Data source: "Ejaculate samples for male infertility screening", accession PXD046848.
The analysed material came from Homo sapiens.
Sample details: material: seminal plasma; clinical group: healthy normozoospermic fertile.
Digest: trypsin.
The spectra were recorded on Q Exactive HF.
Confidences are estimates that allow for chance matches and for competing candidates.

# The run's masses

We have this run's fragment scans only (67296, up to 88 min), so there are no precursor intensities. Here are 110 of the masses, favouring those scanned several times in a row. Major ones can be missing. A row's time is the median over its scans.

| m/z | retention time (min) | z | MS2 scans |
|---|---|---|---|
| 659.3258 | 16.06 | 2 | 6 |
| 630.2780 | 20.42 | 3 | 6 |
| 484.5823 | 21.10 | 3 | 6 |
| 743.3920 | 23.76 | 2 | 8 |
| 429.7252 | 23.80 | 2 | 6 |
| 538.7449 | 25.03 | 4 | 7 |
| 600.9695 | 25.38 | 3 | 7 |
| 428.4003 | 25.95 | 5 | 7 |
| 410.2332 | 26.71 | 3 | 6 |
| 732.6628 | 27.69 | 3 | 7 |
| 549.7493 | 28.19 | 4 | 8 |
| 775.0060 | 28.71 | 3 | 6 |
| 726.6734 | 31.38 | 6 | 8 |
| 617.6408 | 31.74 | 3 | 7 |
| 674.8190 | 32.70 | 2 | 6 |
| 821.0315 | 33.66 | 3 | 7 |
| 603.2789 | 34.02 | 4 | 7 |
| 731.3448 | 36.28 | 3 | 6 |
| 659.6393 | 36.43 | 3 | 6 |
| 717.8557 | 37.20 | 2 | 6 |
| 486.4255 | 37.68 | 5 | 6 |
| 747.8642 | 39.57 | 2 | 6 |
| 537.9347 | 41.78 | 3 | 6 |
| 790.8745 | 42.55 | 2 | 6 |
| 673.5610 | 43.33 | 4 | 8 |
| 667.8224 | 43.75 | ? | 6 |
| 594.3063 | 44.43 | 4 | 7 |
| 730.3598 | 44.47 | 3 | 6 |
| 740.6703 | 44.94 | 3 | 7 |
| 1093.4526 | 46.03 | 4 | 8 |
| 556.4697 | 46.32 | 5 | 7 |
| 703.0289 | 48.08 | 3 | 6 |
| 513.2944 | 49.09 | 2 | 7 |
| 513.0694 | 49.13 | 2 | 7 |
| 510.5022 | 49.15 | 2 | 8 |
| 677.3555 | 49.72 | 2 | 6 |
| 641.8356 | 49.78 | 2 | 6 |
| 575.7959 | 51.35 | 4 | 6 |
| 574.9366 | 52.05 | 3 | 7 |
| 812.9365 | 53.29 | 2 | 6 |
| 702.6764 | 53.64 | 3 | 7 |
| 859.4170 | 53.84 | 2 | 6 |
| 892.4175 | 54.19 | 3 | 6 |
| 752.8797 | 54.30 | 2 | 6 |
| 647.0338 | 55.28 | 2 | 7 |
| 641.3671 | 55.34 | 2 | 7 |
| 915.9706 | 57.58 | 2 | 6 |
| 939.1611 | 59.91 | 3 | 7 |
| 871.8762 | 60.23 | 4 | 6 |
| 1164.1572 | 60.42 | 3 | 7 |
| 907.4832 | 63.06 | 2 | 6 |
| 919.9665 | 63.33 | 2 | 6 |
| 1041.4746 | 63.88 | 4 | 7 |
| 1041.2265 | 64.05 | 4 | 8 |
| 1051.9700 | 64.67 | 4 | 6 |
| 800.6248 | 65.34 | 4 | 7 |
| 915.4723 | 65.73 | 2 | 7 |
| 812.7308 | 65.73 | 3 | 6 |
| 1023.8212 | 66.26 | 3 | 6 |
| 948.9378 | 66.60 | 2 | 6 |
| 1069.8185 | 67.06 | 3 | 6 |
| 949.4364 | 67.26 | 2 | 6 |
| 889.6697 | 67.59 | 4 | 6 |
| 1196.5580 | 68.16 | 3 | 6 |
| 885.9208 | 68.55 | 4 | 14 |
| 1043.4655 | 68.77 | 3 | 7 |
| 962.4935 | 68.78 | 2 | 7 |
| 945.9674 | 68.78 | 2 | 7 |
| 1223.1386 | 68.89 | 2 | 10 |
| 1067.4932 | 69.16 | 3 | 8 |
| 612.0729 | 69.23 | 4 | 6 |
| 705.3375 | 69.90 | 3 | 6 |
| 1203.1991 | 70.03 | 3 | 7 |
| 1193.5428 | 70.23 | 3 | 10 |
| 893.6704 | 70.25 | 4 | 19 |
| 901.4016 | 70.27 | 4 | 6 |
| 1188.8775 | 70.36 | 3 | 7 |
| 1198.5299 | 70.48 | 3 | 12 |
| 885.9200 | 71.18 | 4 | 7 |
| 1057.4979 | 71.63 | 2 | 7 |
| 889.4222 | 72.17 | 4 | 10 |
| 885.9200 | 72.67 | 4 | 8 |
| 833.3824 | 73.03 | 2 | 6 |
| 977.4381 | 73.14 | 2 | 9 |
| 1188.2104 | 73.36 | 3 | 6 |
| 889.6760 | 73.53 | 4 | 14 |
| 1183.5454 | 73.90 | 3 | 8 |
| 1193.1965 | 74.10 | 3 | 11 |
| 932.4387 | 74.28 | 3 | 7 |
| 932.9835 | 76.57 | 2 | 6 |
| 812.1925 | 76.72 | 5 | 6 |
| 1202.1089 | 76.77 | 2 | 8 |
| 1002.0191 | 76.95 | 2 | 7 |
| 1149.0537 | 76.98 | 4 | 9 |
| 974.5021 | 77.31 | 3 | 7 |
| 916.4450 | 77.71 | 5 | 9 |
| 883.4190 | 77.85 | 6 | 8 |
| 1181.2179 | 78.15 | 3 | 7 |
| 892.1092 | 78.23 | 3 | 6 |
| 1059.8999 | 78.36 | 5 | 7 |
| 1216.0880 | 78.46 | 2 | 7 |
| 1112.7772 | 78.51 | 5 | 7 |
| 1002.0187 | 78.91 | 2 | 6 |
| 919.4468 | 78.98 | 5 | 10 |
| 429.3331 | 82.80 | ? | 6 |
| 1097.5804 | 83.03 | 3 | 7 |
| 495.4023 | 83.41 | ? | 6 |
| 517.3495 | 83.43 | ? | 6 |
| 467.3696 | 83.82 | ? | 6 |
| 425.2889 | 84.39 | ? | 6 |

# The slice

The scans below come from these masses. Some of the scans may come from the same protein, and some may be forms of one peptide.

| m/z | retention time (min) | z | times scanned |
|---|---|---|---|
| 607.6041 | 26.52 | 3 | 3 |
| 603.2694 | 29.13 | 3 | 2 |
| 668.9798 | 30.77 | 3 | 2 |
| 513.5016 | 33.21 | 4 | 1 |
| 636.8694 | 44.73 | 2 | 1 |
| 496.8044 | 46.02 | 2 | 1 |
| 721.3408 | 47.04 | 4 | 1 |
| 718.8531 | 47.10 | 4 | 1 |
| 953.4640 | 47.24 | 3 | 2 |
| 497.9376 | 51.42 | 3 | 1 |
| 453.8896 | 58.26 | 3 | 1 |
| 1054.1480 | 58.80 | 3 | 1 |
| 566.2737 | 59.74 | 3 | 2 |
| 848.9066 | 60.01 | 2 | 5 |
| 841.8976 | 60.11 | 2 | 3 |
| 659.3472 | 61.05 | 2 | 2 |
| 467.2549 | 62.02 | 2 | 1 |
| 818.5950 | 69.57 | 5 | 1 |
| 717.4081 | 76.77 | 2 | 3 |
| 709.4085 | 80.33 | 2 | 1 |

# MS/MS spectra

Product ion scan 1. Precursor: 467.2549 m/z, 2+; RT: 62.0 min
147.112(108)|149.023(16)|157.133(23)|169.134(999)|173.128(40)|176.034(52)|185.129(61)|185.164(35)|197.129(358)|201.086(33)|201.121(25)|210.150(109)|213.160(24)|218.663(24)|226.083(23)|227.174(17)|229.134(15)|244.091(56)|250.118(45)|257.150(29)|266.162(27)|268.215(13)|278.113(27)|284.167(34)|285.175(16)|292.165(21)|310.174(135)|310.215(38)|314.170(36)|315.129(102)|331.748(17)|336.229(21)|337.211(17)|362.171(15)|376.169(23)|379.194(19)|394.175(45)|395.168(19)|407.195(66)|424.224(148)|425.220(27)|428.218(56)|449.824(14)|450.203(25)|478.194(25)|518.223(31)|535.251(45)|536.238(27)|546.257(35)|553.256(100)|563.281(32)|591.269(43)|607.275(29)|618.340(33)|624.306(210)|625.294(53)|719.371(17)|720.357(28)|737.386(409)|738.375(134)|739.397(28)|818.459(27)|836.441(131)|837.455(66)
Best match: PVLAENYK
How sure: 0.99
Explained peaks: 147.112 is y1, 310.174 is y2, 424.224 is y3, 553.256 is y4, 624.306 is y5, 737.386 is y6, 836.441 is y7, 197.129 is b2, 310.215 is b3, 292.165 is y2-H2O, 407.195 is y3-NH3, 535.251 is y4-H2O, 536.238 is y4-NH3, 607.275 is y5-NH3, 719.371 is y6-H2O, 720.357 is y6-NH3, 169.134 is a2, 157.133 is internal LA-CO, 185.129 is internal LA, 185.164 is internal VL-CO, 201.086 is internal AE, 213.160 is internal VL, 250.118 is internal NY-CO, 278.113 is internal NY, 314.170 is internal LAE, 315.129 is internal AEN, 428.218 is internal LAEN, 478.194 is internal AENY

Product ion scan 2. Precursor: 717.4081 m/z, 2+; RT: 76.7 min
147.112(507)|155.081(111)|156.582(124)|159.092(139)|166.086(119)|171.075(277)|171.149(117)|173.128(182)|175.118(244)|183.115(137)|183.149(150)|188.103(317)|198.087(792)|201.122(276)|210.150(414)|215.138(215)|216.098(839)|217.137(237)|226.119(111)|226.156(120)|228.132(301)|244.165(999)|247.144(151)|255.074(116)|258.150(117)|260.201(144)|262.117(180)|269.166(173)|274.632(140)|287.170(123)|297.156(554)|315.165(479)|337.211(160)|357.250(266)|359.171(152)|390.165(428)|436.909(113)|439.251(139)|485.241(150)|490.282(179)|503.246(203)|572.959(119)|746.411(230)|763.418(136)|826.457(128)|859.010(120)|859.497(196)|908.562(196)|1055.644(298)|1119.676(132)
Best match: NTVFLIEM[+15.9949]LLPK
How sure: 0.99
Explained peaks: 147.112 is y1, 244.165 is y2, 357.250 is y3, 746.411 is y6, 859.497 is y7, 216.098 is b2, 315.165 is b3, 226.156 is y2-H2O, 1055.644 is y9-CH4SO, 198.087 is b2-H2O, 297.156 is b3-H2O, 188.103 is a2, 287.170 is a3, 173.128 is internal TV-CO, 183.115 is internal TV-H2O, 201.122 is internal TV, 247.144 is internal VF

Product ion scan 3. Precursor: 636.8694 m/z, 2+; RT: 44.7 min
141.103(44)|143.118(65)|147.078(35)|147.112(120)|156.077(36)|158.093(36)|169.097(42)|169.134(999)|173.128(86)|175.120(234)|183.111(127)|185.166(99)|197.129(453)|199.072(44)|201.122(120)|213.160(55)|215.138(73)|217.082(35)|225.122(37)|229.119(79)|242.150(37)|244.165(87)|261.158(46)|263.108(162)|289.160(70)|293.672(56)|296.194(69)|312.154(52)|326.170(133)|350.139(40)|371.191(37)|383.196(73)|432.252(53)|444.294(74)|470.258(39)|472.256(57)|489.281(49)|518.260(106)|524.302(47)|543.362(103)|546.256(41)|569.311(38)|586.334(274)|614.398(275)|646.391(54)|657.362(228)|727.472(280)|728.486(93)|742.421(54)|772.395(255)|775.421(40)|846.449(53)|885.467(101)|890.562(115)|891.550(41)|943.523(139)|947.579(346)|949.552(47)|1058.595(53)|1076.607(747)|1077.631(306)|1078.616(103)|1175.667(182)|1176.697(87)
Best match: PVEGYLAVAVVR
How sure: 0.99
Explained peaks: 175.120 is y1, 444.294 is y4, 543.362 is y5, 614.398 is y6, 727.472 is y7, 890.562 is y8, 947.579 is y9, 1076.607 is y10, 1175.667 is y11, 197.129 is b2, 326.170 is b3, 383.196 is b4, 546.256 is b5, 158.093 is y1-NH3, 1058.595 is y10-H2O, 169.134 is a2, 518.260 is a5, 201.122 is internal VE-CO, 229.119 is internal VE, 242.150 is internal AVA

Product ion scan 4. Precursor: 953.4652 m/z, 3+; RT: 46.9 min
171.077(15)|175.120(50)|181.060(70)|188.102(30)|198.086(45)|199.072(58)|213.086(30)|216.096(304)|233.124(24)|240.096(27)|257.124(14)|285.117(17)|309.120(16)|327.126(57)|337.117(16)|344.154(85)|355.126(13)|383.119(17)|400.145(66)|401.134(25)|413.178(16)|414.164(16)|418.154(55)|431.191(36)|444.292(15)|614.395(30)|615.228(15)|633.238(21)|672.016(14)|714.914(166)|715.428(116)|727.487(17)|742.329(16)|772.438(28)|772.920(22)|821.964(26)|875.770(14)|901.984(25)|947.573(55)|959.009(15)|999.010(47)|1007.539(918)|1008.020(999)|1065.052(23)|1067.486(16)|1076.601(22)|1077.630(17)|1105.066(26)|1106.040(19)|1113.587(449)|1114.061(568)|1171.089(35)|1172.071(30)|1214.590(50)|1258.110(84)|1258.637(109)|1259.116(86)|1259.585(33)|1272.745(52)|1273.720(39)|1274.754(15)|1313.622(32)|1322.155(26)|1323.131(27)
Relative to scan 3, the neutral mass is about 1585.65 Da heavier. The peaks in common include scan 3's y1, y4, y6, y7, y9 and y10.
Best match: SQQSSDPDPNC[+57.0215]VDRPVEGYLAVAVVR
How sure: 0.99
Explained peaks: 175.120 is y1, 444.292 is y4, 614.395 is y6, 727.487 is y7, 947.573 is y9, 1076.601 is y10, 1272.745 is y12, 714.914 is y13++, 772.438 is y14++, 821.964 is y15++, 901.984 is y16++, 959.009 is y17++, 1007.539 is y18++, 1065.052 is y19++, 1113.587 is y20++, 1171.089 is y21++, 1214.590 is y22++, 1258.110 is y23++, 1322.155 is y24++, 216.096 is b2, 344.154 is b3, 431.191 is b4, 633.238 is b6, 999.010 is y18-NH3++, 1105.066 is y20-NH3++, 1313.622 is y24-NH3++, 198.086 is b2-H2O, 199.072 is b2-NH3, 327.126 is b3-NH3, 413.178 is b4-H2O, 414.164 is b4-NH3, 615.228 is b6-H2O, 188.102 is a2, 213.086 is internal DP, 257.124 is internal QQ, 742.329 is internal PNC[+57.0215]VDR

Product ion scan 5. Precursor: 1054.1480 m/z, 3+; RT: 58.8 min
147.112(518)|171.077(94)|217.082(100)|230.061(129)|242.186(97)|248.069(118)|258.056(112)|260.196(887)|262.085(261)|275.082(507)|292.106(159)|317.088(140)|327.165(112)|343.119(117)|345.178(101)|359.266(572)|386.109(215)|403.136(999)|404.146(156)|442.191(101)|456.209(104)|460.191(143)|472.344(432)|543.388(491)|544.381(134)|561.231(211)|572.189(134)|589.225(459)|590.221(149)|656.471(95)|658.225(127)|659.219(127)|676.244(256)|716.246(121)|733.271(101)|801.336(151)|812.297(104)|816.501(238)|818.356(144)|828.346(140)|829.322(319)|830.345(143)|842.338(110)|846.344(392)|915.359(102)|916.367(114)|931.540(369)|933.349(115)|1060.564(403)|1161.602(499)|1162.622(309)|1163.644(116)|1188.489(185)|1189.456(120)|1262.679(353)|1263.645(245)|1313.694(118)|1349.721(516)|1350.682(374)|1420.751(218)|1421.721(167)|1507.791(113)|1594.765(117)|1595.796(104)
Best match: C[+57.0215]NQWSGLSEGSVTC[+57.0215]SSASTTEDC[+57.0215]IALVLK
How sure: 0.99
Explained peaks: 147.112 is y1, 260.196 is y2, 359.266 is y3, 472.344 is y4, 543.388 is y5, 656.471 is y6, 816.501 is y7, 931.540 is y8, 1060.564 is y9, 1161.602 is y10, 1262.679 is y11, 1349.721 is y12, 1420.751 is y13, 1507.791 is y14, 275.082 is b2, 403.136 is b3, 589.225 is b4, 676.244 is b5, 733.271 is b6, 846.344 is b7, 242.186 is y2-H2O, 258.056 is b2-NH3, 386.109 is b3-NH3, 572.189 is b4-NH3, 659.219 is b5-NH3, 716.246 is b6-NH3, 828.346 is b7-H2O, 829.322 is b7-NH3, 916.367 is b8-NH3, 1188.489 is b11-H2O, 1189.456 is b11-NH3, 818.356 is a7, 217.082 is internal SE, 230.061 is internal C[+57.0215]S-H2O, 248.069 is internal C[+57.0215]S, 262.085 is internal TC[+57.0215], 345.178 is internal SGLS

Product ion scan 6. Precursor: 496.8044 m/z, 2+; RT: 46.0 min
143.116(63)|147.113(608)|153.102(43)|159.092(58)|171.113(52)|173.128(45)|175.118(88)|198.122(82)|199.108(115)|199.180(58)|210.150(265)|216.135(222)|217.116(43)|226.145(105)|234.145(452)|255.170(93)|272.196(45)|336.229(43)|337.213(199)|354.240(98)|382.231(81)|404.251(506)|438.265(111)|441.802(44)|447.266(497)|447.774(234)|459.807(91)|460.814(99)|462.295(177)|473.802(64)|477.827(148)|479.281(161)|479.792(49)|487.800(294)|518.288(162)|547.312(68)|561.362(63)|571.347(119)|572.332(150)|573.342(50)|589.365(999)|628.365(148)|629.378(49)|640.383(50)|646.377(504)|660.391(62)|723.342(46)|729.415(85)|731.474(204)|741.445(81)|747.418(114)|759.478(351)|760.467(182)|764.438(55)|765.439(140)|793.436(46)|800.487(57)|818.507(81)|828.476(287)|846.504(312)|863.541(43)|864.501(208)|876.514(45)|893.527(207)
Best match: YLRRAVSK
How sure: 0.80
Explained peaks: 147.113 is y1, 234.145 is y2, 404.251 is y4, 589.365 is b4, 660.391 is b5, 759.478 is b6, 846.504 is b7, 216.135 is y2-H2O, 217.116 is y2-NH3, 571.347 is b4-H2O, 572.332 is b4-NH3, 741.445 is b6-H2O, 828.476 is b7-H2O, 561.362 is a4, 731.474 is a6, 818.507 is a7, 487.800 is p-H2O++, 171.113 is internal AV

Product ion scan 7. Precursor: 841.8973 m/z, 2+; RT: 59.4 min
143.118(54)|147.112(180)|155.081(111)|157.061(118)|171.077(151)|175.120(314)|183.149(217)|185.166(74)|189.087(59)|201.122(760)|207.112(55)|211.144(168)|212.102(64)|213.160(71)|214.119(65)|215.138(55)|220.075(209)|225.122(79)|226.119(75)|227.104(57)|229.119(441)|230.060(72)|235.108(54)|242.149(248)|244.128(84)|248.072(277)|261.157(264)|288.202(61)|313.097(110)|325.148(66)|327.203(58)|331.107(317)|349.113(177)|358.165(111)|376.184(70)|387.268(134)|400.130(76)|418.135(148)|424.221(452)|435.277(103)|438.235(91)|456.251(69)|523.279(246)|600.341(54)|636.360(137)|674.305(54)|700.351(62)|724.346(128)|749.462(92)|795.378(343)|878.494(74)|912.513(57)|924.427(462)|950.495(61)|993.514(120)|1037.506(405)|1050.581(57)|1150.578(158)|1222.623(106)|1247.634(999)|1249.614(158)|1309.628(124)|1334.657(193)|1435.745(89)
Best match: C[+57.0215]STSPLLEAC[+57.0215]EFLR
How sure: 0.99
Explained peaks: 175.120 is y1, 288.202 is y2, 435.277 is y3, 724.346 is y5, 795.378 is y6, 924.427 is y7, 1037.506 is y8, 1150.578 is y9, 1247.634 is y10, 1334.657 is y11, 1435.745 is y12, 248.072 is b2, 349.113 is b3, 230.060 is b2-H2O, 331.107 is b3-H2O, 418.135 is b4-H2O, 220.075 is a2, 171.077 is internal ST-H2O, 183.149 is internal PL-CO, 189.087 is internal ST, 211.144 is internal PL, 261.157 is internal FL

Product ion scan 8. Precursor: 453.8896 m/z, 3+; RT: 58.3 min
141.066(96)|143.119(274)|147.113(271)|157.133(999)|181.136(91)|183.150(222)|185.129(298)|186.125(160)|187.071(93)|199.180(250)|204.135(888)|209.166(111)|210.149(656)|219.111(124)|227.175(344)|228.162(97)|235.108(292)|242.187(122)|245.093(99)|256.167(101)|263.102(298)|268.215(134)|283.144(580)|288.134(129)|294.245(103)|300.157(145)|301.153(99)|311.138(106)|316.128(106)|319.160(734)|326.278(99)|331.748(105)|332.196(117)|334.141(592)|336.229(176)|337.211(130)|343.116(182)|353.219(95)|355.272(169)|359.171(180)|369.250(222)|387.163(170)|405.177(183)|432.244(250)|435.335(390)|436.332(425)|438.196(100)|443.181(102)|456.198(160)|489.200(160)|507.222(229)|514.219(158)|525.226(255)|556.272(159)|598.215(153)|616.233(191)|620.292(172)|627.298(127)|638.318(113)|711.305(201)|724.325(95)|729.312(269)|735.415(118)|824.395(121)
Best match: LADFALLC[+57.0215]LDGK plus an aluminium ion in place of three protons (+23.958 Da), site not determined
How sure: 0.90
Explained peaks: 147.113 is y1, 204.135 is y2, 343.116 is y3, 456.198 is y4, 616.233 is y5, 729.312 is y6, 185.129 is b2, 300.157 is b3, 186.125 is y2-H2O, 438.196 is y4-H2O, 598.215 is y5-H2O, 711.305 is y6-H2O, 824.395 is y7-H2O, 157.133 is a2, 332.196 is internal FAL, 334.141 is internal ADF, 405.177 is internal ADFA

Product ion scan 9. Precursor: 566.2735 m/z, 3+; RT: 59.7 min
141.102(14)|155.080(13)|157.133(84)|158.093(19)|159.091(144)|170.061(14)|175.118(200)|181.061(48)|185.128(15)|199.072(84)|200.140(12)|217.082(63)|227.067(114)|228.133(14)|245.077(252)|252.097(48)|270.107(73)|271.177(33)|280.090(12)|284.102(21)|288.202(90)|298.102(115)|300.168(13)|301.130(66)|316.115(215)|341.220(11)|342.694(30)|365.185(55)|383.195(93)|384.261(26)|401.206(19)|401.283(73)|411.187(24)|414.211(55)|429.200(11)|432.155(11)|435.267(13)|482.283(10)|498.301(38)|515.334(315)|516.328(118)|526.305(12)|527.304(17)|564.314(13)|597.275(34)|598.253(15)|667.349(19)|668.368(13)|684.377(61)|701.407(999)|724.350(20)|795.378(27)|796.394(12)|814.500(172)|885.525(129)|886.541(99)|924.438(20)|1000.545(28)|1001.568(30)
Best match: C[+71.0371]STSPLLEAC[+57.0215]EFLR
How sure: 0.35
Explained peaks: 175.118 is y1, 288.202 is y2, 435.267 is y3, 564.314 is y4, 724.350 is y5, 795.378 is y6, 924.438 is y7, 158.093 is y1-NH3, 271.177 is y2-NH3, 432.155 is b4-H2O

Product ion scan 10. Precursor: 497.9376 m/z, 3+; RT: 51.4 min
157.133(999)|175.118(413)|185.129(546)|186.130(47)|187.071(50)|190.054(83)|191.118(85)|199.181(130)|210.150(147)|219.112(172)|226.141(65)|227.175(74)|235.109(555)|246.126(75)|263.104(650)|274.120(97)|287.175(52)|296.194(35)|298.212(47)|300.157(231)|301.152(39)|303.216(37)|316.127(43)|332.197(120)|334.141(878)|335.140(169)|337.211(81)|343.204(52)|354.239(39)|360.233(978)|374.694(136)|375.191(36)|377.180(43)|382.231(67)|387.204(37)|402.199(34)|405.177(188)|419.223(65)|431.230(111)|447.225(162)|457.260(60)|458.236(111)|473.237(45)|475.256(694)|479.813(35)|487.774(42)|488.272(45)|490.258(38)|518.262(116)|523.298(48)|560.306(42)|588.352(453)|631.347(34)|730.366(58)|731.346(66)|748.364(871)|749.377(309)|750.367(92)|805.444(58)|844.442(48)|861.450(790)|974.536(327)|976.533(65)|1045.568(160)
Against scan 8, this peptide measures about 132.14 Da heavier. Shared peaks include that scan's b2 and b3. Moved by the same mass: scan 8's y3 to 475.256 (y4 here), y4 to 588.352 (y5 here), y5 to 748.364 (y6 here), y6 to 861.450 (y7 here).
Best match: LADFALLC[+57.0215]LDGKR
How sure: 0.99
Explained peaks: 175.118 is y1, 303.216 is y2, 360.233 is y3, 475.256 is y4, 588.352 is y5, 748.364 is y6, 374.694 is y6++, 861.450 is y7, 431.230 is y7++, 974.536 is y8, 487.774 is y8++, 1045.568 is y9, 523.298 is y9++, 185.129 is b2, 300.157 is b3, 447.225 is b4, 518.262 is b5, 631.347 is b6, 343.204 is y3-NH3, 457.260 is y4-H2O, 458.236 is y4-NH3, 730.366 is y6-H2O, 731.346 is y6-NH3, 844.442 is y7-NH3, 157.133 is a2, 187.071 is internal AD, 191.118 is internal FA-CO, 199.181 is internal LL-CO, 219.112 is internal FA, 227.175 is internal LL, 235.109 is internal DF-CO, 246.126 is internal LC[+57.0215]-CO, 263.104 is internal DF, 274.120 is internal LC[+57.0215], 298.212 is internal ALL, 301.152 is internal DGK, 332.197 is internal FAL, 334.141 is internal ADF, 387.204 is internal LLC[+57.0215], 405.177 is internal ADFA, 186.130 is b2 13C, 488.272 is y8++ 13C

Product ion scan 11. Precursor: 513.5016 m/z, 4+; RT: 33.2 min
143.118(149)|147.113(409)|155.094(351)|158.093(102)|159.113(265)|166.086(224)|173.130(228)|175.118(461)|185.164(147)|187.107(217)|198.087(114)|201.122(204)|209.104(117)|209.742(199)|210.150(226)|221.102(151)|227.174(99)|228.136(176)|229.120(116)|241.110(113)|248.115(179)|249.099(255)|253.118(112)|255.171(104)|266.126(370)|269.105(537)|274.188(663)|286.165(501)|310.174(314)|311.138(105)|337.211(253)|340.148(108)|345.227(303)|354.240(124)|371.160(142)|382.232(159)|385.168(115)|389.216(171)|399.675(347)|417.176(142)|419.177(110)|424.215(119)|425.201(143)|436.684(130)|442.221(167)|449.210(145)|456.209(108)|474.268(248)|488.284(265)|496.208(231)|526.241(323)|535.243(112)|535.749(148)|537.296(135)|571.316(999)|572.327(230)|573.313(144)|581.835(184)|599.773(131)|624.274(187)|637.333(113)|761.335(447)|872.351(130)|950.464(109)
Best match: MHATGYVHATFYTPEGLR
How sure: 0.99
Explained peaks: 175.118 is y1, 345.227 is y3, 474.268 is y4, 571.316 is y5, 286.165 is y5++, 269.105 is b2, 340.148 is b3, 221.102 is b4++, 449.210 is b8++, 535.243 is b10++, 158.093 is y1-NH3, 229.120 is y4-NH3++, 526.241 is b10-H2O++, 599.773 is b11-H2O++, 241.110 is a2, 535.749 is b10++ 13C

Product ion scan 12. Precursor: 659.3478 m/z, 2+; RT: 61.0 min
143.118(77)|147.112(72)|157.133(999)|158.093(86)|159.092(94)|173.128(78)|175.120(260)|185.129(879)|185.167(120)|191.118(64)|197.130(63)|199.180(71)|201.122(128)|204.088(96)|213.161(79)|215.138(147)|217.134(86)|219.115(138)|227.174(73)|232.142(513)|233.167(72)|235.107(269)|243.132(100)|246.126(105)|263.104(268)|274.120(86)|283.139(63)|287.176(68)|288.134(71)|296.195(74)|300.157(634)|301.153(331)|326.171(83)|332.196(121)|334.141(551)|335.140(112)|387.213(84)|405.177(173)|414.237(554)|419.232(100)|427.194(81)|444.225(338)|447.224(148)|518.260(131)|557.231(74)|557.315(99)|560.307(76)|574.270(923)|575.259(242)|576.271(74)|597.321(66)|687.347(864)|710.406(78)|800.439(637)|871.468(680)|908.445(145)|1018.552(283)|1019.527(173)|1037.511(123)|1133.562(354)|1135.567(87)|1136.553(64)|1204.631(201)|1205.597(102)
Relative to scan 8, the neutral mass is about 41.97 Da lighter. Recurring here: scan 8's b2, b3 and y1. Moved by the same mass: scan 8's y3 to 301.153, y4 to 414.237, y5 to 574.270, y6 to 687.347.
Best match: LADFALLC[+57.0215]LD[-18.0106]GK
How sure: 0.85
Explained peaks: 147.112 is y1, 301.153 is y3, 414.237 is y4, 574.270 is y5, 687.347 is y6, 800.439 is y7, 871.468 is y8, 1018.552 is y9, 1133.562 is y10, 185.129 is b2, 300.157 is b3, 447.224 is b4, 518.260 is b5, 283.139 is y3-H2O, 557.231 is y5-NH3, 157.133 is a2, 419.232 is a4, 191.118 is internal FA-CO, 199.180 is internal LL-CO, 219.115 is internal FA, 227.174 is internal LL, 235.107 is internal DF-CO, 246.126 is internal LC[+57.0215]-CO, 263.104 is internal DF, 274.120 is internal LC[+57.0215], 332.196 is internal FAL, 334.141 is internal ADF, 405.177 is internal ADFA

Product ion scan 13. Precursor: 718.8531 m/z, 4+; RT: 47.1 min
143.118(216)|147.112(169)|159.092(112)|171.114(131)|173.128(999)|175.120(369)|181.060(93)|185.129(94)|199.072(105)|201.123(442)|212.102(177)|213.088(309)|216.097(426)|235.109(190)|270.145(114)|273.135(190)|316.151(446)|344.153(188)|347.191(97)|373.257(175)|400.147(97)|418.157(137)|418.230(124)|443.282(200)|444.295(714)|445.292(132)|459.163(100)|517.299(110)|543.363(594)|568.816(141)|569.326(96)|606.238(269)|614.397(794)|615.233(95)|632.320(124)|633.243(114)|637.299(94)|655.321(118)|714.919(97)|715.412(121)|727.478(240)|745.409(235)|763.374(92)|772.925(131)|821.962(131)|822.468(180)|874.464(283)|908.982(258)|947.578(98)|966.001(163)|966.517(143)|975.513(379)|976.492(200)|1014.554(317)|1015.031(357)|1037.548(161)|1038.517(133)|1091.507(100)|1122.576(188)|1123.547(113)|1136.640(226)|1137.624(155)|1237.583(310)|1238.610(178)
Relative to scan 4, the neutral mass is about 14.01 Da heavier. Recurring here: scan 4's b6, y1, y4, y6, y7, y9, y13++ and y15++. Moved by the same mass, divided by the ion's charge: that scan's y16++ to 908.982, y17++ to 966.001, y18++ to 1014.554.
Best match: SQQSSDPDPNC[+71.0371]VDRPVEGYLAVAVVR
How sure: 0.90
Explained peaks: 175.120 is y1, 373.257 is y3, 444.295 is y4, 543.363 is y5, 614.397 is y6, 727.478 is y7, 947.578 is y9, 714.919 is y13++, 821.962 is y15++, 908.982 is y16++, 966.001 is y17++, 1014.554 is y18++, 216.097 is b2, 344.153 is b3, 633.243 is b6, 199.072 is b2-NH3, 615.233 is b6-H2O, 418.157 is internal QSSD, 822.468 is y15++ 13C

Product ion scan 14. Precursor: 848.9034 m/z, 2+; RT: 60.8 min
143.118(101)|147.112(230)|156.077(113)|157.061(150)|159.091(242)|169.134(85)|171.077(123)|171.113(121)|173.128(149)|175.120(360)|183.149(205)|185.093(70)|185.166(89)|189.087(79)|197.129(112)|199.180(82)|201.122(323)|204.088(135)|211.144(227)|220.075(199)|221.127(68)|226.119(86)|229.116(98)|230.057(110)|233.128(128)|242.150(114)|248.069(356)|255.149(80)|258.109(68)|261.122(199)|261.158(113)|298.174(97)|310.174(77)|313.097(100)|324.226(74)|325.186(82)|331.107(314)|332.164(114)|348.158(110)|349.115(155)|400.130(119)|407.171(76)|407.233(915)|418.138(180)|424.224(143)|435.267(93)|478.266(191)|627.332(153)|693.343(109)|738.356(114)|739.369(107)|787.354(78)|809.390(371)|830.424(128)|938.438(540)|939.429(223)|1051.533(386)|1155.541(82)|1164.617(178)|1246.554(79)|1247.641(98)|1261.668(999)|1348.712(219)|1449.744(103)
Relative to scan 7, this peptide measures about 14.01 Da heavier. Recurring here: scan 7's b2, b3, y1 and y3. Moved by the same mass: scan 7's y5 to 738.356, y6 to 809.390, y7 to 938.438, y8 to 1051.533, y10 to 1261.668.
Best match: C[+57.0215]STSPLLEAC[+71.0371]EFLR
How sure: 0.75
Explained peaks: 175.120 is y1, 435.267 is y3, 738.356 is y5, 809.390 is y6, 938.438 is y7, 1051.533 is y8, 1164.617 is y9, 1261.668 is y10, 1348.712 is y11, 1449.744 is y12, 248.069 is b2, 349.115 is b3, 230.057 is b2-H2O, 331.107 is b3-H2O, 418.138 is b4-H2O, 220.075 is a2, 171.077 is internal ST-H2O, 183.149 is internal PL-CO, 185.093 is internal SP, 189.087 is internal ST, 211.144 is internal PL, 261.158 is internal FL, 298.174 is internal SPL, 324.226 is internal PLL

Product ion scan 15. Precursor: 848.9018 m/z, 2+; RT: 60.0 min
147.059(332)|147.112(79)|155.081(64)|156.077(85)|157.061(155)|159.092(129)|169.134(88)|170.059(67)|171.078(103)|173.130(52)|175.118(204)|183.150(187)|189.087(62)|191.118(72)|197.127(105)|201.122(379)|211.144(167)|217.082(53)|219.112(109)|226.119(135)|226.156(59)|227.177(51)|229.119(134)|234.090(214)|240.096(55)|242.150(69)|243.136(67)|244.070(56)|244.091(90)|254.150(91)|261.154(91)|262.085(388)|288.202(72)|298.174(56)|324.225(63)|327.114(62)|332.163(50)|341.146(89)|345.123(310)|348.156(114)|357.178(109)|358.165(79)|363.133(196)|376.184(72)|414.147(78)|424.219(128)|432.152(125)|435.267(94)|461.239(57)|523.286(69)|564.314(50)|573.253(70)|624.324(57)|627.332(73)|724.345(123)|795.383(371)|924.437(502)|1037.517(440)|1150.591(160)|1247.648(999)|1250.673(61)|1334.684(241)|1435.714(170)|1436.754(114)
Against scan 7, this peptide measures about 14.01 Da heavier. Recurring here: that scan's y5, y6, y7, y8, y9, y10, y11 and y12. Moved by the same mass: that scan's b2 to 262.085.
Best match: C[+71.0371]STSPLLEAC[+57.0215]EFLR
How sure: 0.70
Explained peaks: 175.118 is y1, 288.202 is y2, 435.267 is y3, 564.314 is y4, 724.345 is y5, 795.383 is y6, 924.437 is y7, 1037.517 is y8, 1150.591 is y9, 1247.648 is y10, 624.324 is y10++, 1334.684 is y11, 1435.714 is y12, 262.085 is b2, 363.133 is b3, 244.070 is b2-H2O, 345.123 is b3-H2O, 432.152 is b4-H2O, 147.059 is a1, 234.090 is a2, 171.078 is internal ST-H2O, 183.150 is internal PL-CO, 189.087 is internal ST, 211.144 is internal PL, 227.177 is internal LL, 243.136 is internal LE, 298.174 is internal SPL, 324.225 is internal PLL

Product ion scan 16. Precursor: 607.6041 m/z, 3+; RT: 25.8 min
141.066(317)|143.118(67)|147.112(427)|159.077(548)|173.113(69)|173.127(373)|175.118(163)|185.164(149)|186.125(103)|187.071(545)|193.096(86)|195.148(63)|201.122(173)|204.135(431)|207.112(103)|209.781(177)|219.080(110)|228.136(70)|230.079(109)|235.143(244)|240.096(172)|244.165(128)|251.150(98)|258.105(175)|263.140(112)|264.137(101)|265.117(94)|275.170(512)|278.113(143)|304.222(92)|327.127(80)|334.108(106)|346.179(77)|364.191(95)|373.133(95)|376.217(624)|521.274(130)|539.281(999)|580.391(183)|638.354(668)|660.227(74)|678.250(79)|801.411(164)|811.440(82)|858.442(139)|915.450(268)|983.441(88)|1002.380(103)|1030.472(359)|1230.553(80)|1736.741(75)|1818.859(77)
Best match: GEADAM[+15.9949]SLDGGYVYTAGK
How sure: 0.99
Explained peaks: 147.112 is y1, 204.135 is y2, 275.170 is y3, 376.217 is y4, 539.281 is y5, 638.354 is y6, 801.411 is y7, 858.442 is y8, 915.450 is y9, 1030.472 is y10, 187.071 is b2, 258.105 is b3, 373.133 is b4, 678.250 is b7, 186.125 is y2-H2O, 521.274 is y5-H2O, 240.096 is b3-H2O, 660.227 is b7-H2O, 1002.380 is b11-H2O, 159.077 is a2, 173.127 is internal SL-CO, 201.122 is internal SL, 219.080 is internal AM[+15.9949], 235.143 is internal YV-CO, 263.140 is internal YV, 265.117 is internal YT, 278.113 is internal GGY, 334.108 is internal DAM[+15.9949]

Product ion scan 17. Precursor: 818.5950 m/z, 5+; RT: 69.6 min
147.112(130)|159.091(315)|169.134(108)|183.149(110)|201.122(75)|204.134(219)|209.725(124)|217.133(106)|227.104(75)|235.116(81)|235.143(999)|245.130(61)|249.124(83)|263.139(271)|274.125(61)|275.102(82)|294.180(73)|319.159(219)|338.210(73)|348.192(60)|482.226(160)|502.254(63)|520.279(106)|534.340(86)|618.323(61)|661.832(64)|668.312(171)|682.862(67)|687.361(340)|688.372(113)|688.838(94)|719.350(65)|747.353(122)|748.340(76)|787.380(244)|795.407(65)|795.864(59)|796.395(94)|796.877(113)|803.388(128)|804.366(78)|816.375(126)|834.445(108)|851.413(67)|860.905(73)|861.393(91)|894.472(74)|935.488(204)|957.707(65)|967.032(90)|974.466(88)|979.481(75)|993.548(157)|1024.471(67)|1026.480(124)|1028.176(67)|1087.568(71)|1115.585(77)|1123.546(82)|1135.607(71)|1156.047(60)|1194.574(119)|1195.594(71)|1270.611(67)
Best match: YVEGYFLHPTGLELLVDHGSTDAGHWAVEQVWYN[+0.9840]GK
How sure: 0.90
Explained peaks: 147.112 is y1, 204.134 is y2, 319.159 is y3, 482.226 is y4, 668.312 is y5, 1024.471 is y8, 1123.546 is y9, 1194.574 is y10, 263.139 is b2, 245.130 is b2-H2O, 235.143 is a2, 159.091 is W immonium

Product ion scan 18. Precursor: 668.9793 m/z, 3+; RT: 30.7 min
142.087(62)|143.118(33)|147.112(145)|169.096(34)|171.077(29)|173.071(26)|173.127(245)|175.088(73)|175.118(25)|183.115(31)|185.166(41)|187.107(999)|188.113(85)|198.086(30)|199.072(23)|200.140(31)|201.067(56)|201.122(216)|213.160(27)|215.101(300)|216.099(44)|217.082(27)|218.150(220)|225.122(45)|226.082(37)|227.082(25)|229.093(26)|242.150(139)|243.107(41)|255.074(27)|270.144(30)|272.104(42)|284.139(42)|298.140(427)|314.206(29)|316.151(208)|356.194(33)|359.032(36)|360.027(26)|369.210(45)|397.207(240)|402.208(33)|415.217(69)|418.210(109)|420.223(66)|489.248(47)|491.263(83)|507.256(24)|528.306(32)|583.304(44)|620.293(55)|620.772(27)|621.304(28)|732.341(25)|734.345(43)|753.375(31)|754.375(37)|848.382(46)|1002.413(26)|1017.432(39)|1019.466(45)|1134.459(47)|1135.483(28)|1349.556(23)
Best match: DVTVLQNTDGNNNEAW[+15.9949]AK
How sure: 0.90
Explained peaks: 147.112 is y1, 218.150 is y2, 420.223 is y3, 491.263 is y4, 620.293 is y5, 734.345 is y6, 848.382 is y7, 1019.466 is y9, 1134.459 is y10, 1349.556 is y12, 215.101 is b2, 316.151 is b3, 415.217 is b4, 528.306 is b5, 200.140 is y2-H2O, 201.122 is y2-NH3, 1002.413 is y9-NH3, 298.140 is b3-H2O, 397.207 is b4-H2O, 753.375 is b7-NH3, 187.107 is a2, 198.086 is internal NT-H2O, 199.072 is internal TD-H2O, 213.160 is internal VL, 216.099 is internal NT, 217.082 is internal TD, 229.093 is internal NN, 242.150 is internal LQ, 243.107 is internal QN, 314.206 is internal TVL, 356.194 is internal LQN

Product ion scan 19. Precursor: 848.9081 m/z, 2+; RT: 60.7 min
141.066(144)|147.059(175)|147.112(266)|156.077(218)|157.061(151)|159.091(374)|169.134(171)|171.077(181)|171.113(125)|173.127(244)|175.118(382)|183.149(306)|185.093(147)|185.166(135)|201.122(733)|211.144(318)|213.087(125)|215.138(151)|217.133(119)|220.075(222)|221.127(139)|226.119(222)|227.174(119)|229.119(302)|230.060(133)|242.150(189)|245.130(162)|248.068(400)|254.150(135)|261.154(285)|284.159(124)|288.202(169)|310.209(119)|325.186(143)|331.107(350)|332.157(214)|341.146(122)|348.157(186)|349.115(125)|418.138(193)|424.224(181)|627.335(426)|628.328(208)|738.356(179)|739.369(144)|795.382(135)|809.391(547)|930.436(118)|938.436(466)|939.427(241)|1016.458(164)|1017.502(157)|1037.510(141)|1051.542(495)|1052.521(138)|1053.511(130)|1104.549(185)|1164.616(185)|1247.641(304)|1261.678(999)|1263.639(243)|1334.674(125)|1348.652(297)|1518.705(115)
Against scan 7, the neutral mass is about 14.02 Da heavier. Recurring here: scan 7's b2, b3, y1 and y2. Moved by the same mass: that scan's y5 to 738.356, y6 to 809.391, y7 to 938.436, y9 to 1164.616.
Best match: C[+57.0215]STSPLLEAC[+57.0215]E[+14.0157]FLR
How sure: 0.85
Explained peaks: 175.118 is y1, 288.202 is y2, 738.356 is y5, 809.391 is y6, 938.436 is y7, 1164.616 is y9, 248.068 is b2, 349.115 is b3, 230.060 is b2-H2O, 331.107 is b3-H2O, 418.138 is b4-H2O, 220.075 is a2

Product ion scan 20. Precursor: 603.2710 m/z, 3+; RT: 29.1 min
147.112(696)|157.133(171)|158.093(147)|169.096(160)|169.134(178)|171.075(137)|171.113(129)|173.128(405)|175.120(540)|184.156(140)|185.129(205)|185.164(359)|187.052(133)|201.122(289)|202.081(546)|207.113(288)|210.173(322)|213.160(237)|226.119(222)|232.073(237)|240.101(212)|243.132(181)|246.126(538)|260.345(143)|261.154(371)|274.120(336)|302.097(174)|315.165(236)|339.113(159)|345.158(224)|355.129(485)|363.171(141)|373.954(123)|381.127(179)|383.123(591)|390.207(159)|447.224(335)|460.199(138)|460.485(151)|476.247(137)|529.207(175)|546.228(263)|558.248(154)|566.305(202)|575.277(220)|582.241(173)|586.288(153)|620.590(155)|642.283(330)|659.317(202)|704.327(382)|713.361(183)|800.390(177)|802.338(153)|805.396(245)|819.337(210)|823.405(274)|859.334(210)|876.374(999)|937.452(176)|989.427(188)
Best match: SNLC[+57.0215]ALC[+57.0215]IGDEQGENK
How sure: 0.99
Explained peaks: 147.112 is y1, 261.154 is y2, 447.224 is y4, 575.277 is y5, 704.327 is y6, 876.374 is y8, 202.081 is b2, 315.165 is b3, 546.228 is b5, 659.317 is b6, 819.337 is b7, 558.248 is y5-NH3, 859.334 is y8-NH3, 529.207 is b5-NH3, 642.283 is b6-NH3, 802.338 is b7-NH3, 302.097 is internal GDE, 345.158 is internal LC[+57.0215]A

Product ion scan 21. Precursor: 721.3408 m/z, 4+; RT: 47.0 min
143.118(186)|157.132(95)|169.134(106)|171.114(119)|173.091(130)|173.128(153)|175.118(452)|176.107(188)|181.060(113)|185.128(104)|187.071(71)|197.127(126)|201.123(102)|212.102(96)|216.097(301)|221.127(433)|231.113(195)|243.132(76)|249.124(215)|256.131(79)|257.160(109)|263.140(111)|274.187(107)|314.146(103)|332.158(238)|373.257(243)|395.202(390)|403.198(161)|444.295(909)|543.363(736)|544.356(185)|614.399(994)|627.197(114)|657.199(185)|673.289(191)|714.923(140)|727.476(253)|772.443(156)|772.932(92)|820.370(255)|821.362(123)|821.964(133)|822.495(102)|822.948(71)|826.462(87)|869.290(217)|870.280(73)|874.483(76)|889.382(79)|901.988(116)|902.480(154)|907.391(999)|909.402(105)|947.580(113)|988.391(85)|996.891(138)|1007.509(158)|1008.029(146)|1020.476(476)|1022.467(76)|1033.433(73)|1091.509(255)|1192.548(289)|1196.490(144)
Against scan 4, this peptide measures about 23.96 Da heavier. The peaks in common include scan 4's y4, y6, y7, y9, y13++, y14++, y15++ and y16++. Moved by the same mass: scan 4's b6 to 657.199.
Best match: SQQSSDPDPNC[+57.0215]VDRPVEGYLAVAVVR with an aluminium ion in place of three protons (+23.958 Da); the site is not settled
How sure: 0.90
Explained peaks: 175.118 is y1, 274.187 is y2, 373.257 is y3, 444.295 is y4, 543.363 is y5, 614.399 is y6, 727.476 is y7, 947.580 is y9, 714.923 is y13++, 772.443 is y14++, 821.964 is y15++, 901.988 is y16++, 216.097 is b2, 657.199 is b6, 869.290 is b8, 996.891 is b18++, 257.160 is y2-NH3, 988.391 is b18-NH3++, 143.118 is internal AV-CO, 157.132 is internal LA-CO, 169.134 is internal PV-CO, 171.114 is internal AV, 185.128 is internal LA, 187.071 is internal EG, 197.127 is internal PV, 212.102 is internal PN

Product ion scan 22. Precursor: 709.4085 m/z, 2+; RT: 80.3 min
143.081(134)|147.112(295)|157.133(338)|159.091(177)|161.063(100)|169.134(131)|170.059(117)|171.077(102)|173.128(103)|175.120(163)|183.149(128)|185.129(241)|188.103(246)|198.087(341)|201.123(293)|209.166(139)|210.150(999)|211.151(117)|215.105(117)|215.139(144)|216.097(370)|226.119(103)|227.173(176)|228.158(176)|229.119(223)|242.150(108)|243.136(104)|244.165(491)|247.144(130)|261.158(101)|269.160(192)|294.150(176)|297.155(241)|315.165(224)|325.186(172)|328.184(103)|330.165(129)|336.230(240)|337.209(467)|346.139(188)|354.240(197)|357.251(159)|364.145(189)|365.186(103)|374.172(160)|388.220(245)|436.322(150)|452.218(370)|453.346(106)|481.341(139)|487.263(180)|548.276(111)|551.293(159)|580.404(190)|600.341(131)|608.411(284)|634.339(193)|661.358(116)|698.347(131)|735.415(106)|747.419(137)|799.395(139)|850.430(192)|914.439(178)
Against scan 2, the neutral mass is about 16.00 Da lighter. Shared peaks include scan 2's b2, b3, y1, y2 and y3.
Best match: NTVFLIEMLLPK
How sure: 0.90
Explained peaks: 147.112 is y1, 244.165 is y2, 357.251 is y3, 216.097 is b2, 315.165 is b3, 198.087 is b2-H2O, 297.155 is b3-H2O, 188.103 is a2

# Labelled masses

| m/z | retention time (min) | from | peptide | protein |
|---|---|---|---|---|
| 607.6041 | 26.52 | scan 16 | GEADAM[+15.9949]SLDGGYVYTAGK | LTF |
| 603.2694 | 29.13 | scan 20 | SNLC[+57.0215]ALC[+57.0215]IGDEQGENK | LTF |
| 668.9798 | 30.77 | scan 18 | DVTVLQNTDGNNNEAW[+15.9949]AK | LTF |
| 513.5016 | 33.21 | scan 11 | MHATGYVHATFYTPEGLR | AOC1 |
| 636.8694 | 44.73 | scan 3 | PVEGYLAVAVVR | LTF |
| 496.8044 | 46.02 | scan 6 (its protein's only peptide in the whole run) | YLRRAVSK (uncertain) | MGARP, if the peptide is right (rests on one peptide) |
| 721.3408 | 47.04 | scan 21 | SQQSSDPDPNC[+57.0215]VDRPVEGYLAVAVVR, carrying an aluminium ion in place of three protons (+23.958 Da) at an undetermined site | LTF |
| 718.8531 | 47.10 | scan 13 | SQQSSDPDPNC[+71.0371]VDRPVEGYLAVAVVR | LTF |
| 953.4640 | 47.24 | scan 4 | SQQSSDPDPNC[+57.0215]VDRPVEGYLAVAVVR | LTF |
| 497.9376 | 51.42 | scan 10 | LADFALLC[+57.0215]LDGKR | LTF |
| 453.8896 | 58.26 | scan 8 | LADFALLC[+57.0215]LDGK with an aluminium ion in place of three protons (+23.958 Da); the site is not settled | LTF |
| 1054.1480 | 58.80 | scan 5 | C[+57.0215]NQWSGLSEGSVTC[+57.0215]SSASTTEDC[+57.0215]IALVLK | LTF |
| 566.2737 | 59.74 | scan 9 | C[+71.0371]STSPLLEAC[+57.0215]EFLR (only a guess) | LTF, if the peptide is right |
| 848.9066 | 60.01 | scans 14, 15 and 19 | C[+57.0215]STSPLLEAC[+57.0215]E[+14.0157]FLR | LTF |
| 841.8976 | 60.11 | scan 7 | C[+57.0215]STSPLLEAC[+57.0215]EFLR | LTF |
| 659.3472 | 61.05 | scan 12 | LADFALLC[+57.0215]LD[-18.0106]GK | LTF |
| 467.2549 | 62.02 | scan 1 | PVLAENYK | LTF |
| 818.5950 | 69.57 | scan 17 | YVEGYFLHPTGLELLVDHGSTDAGHWAVEQVWYN[+0.9840]GK | AOC1 |
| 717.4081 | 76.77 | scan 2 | NTVFLIEM[+15.9949]LLPK | AOC1 |
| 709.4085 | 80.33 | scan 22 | NTVFLIEMLLPK | AOC1 |

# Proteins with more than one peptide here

- Scans 1, 3, 4, 5, 7, 8, 10, 12, 13, 16, 18, 19, 20 and 21: 10 peptides of Lactotransferrin (LTF, P02788). These scans cover residues 377-423, 428-461, 520-535, 566-583, 587-599 and 696-709 of its 710 residues. Scans 9, 14 and 15 may belong here too.
- Scans 2, 11, 17 and 22: 3 peptides of Diamine oxidase [copper-containing] (AOC1, P19801). These scans cover residues 67-78, 206-241 and 479-496 of its 751 residues.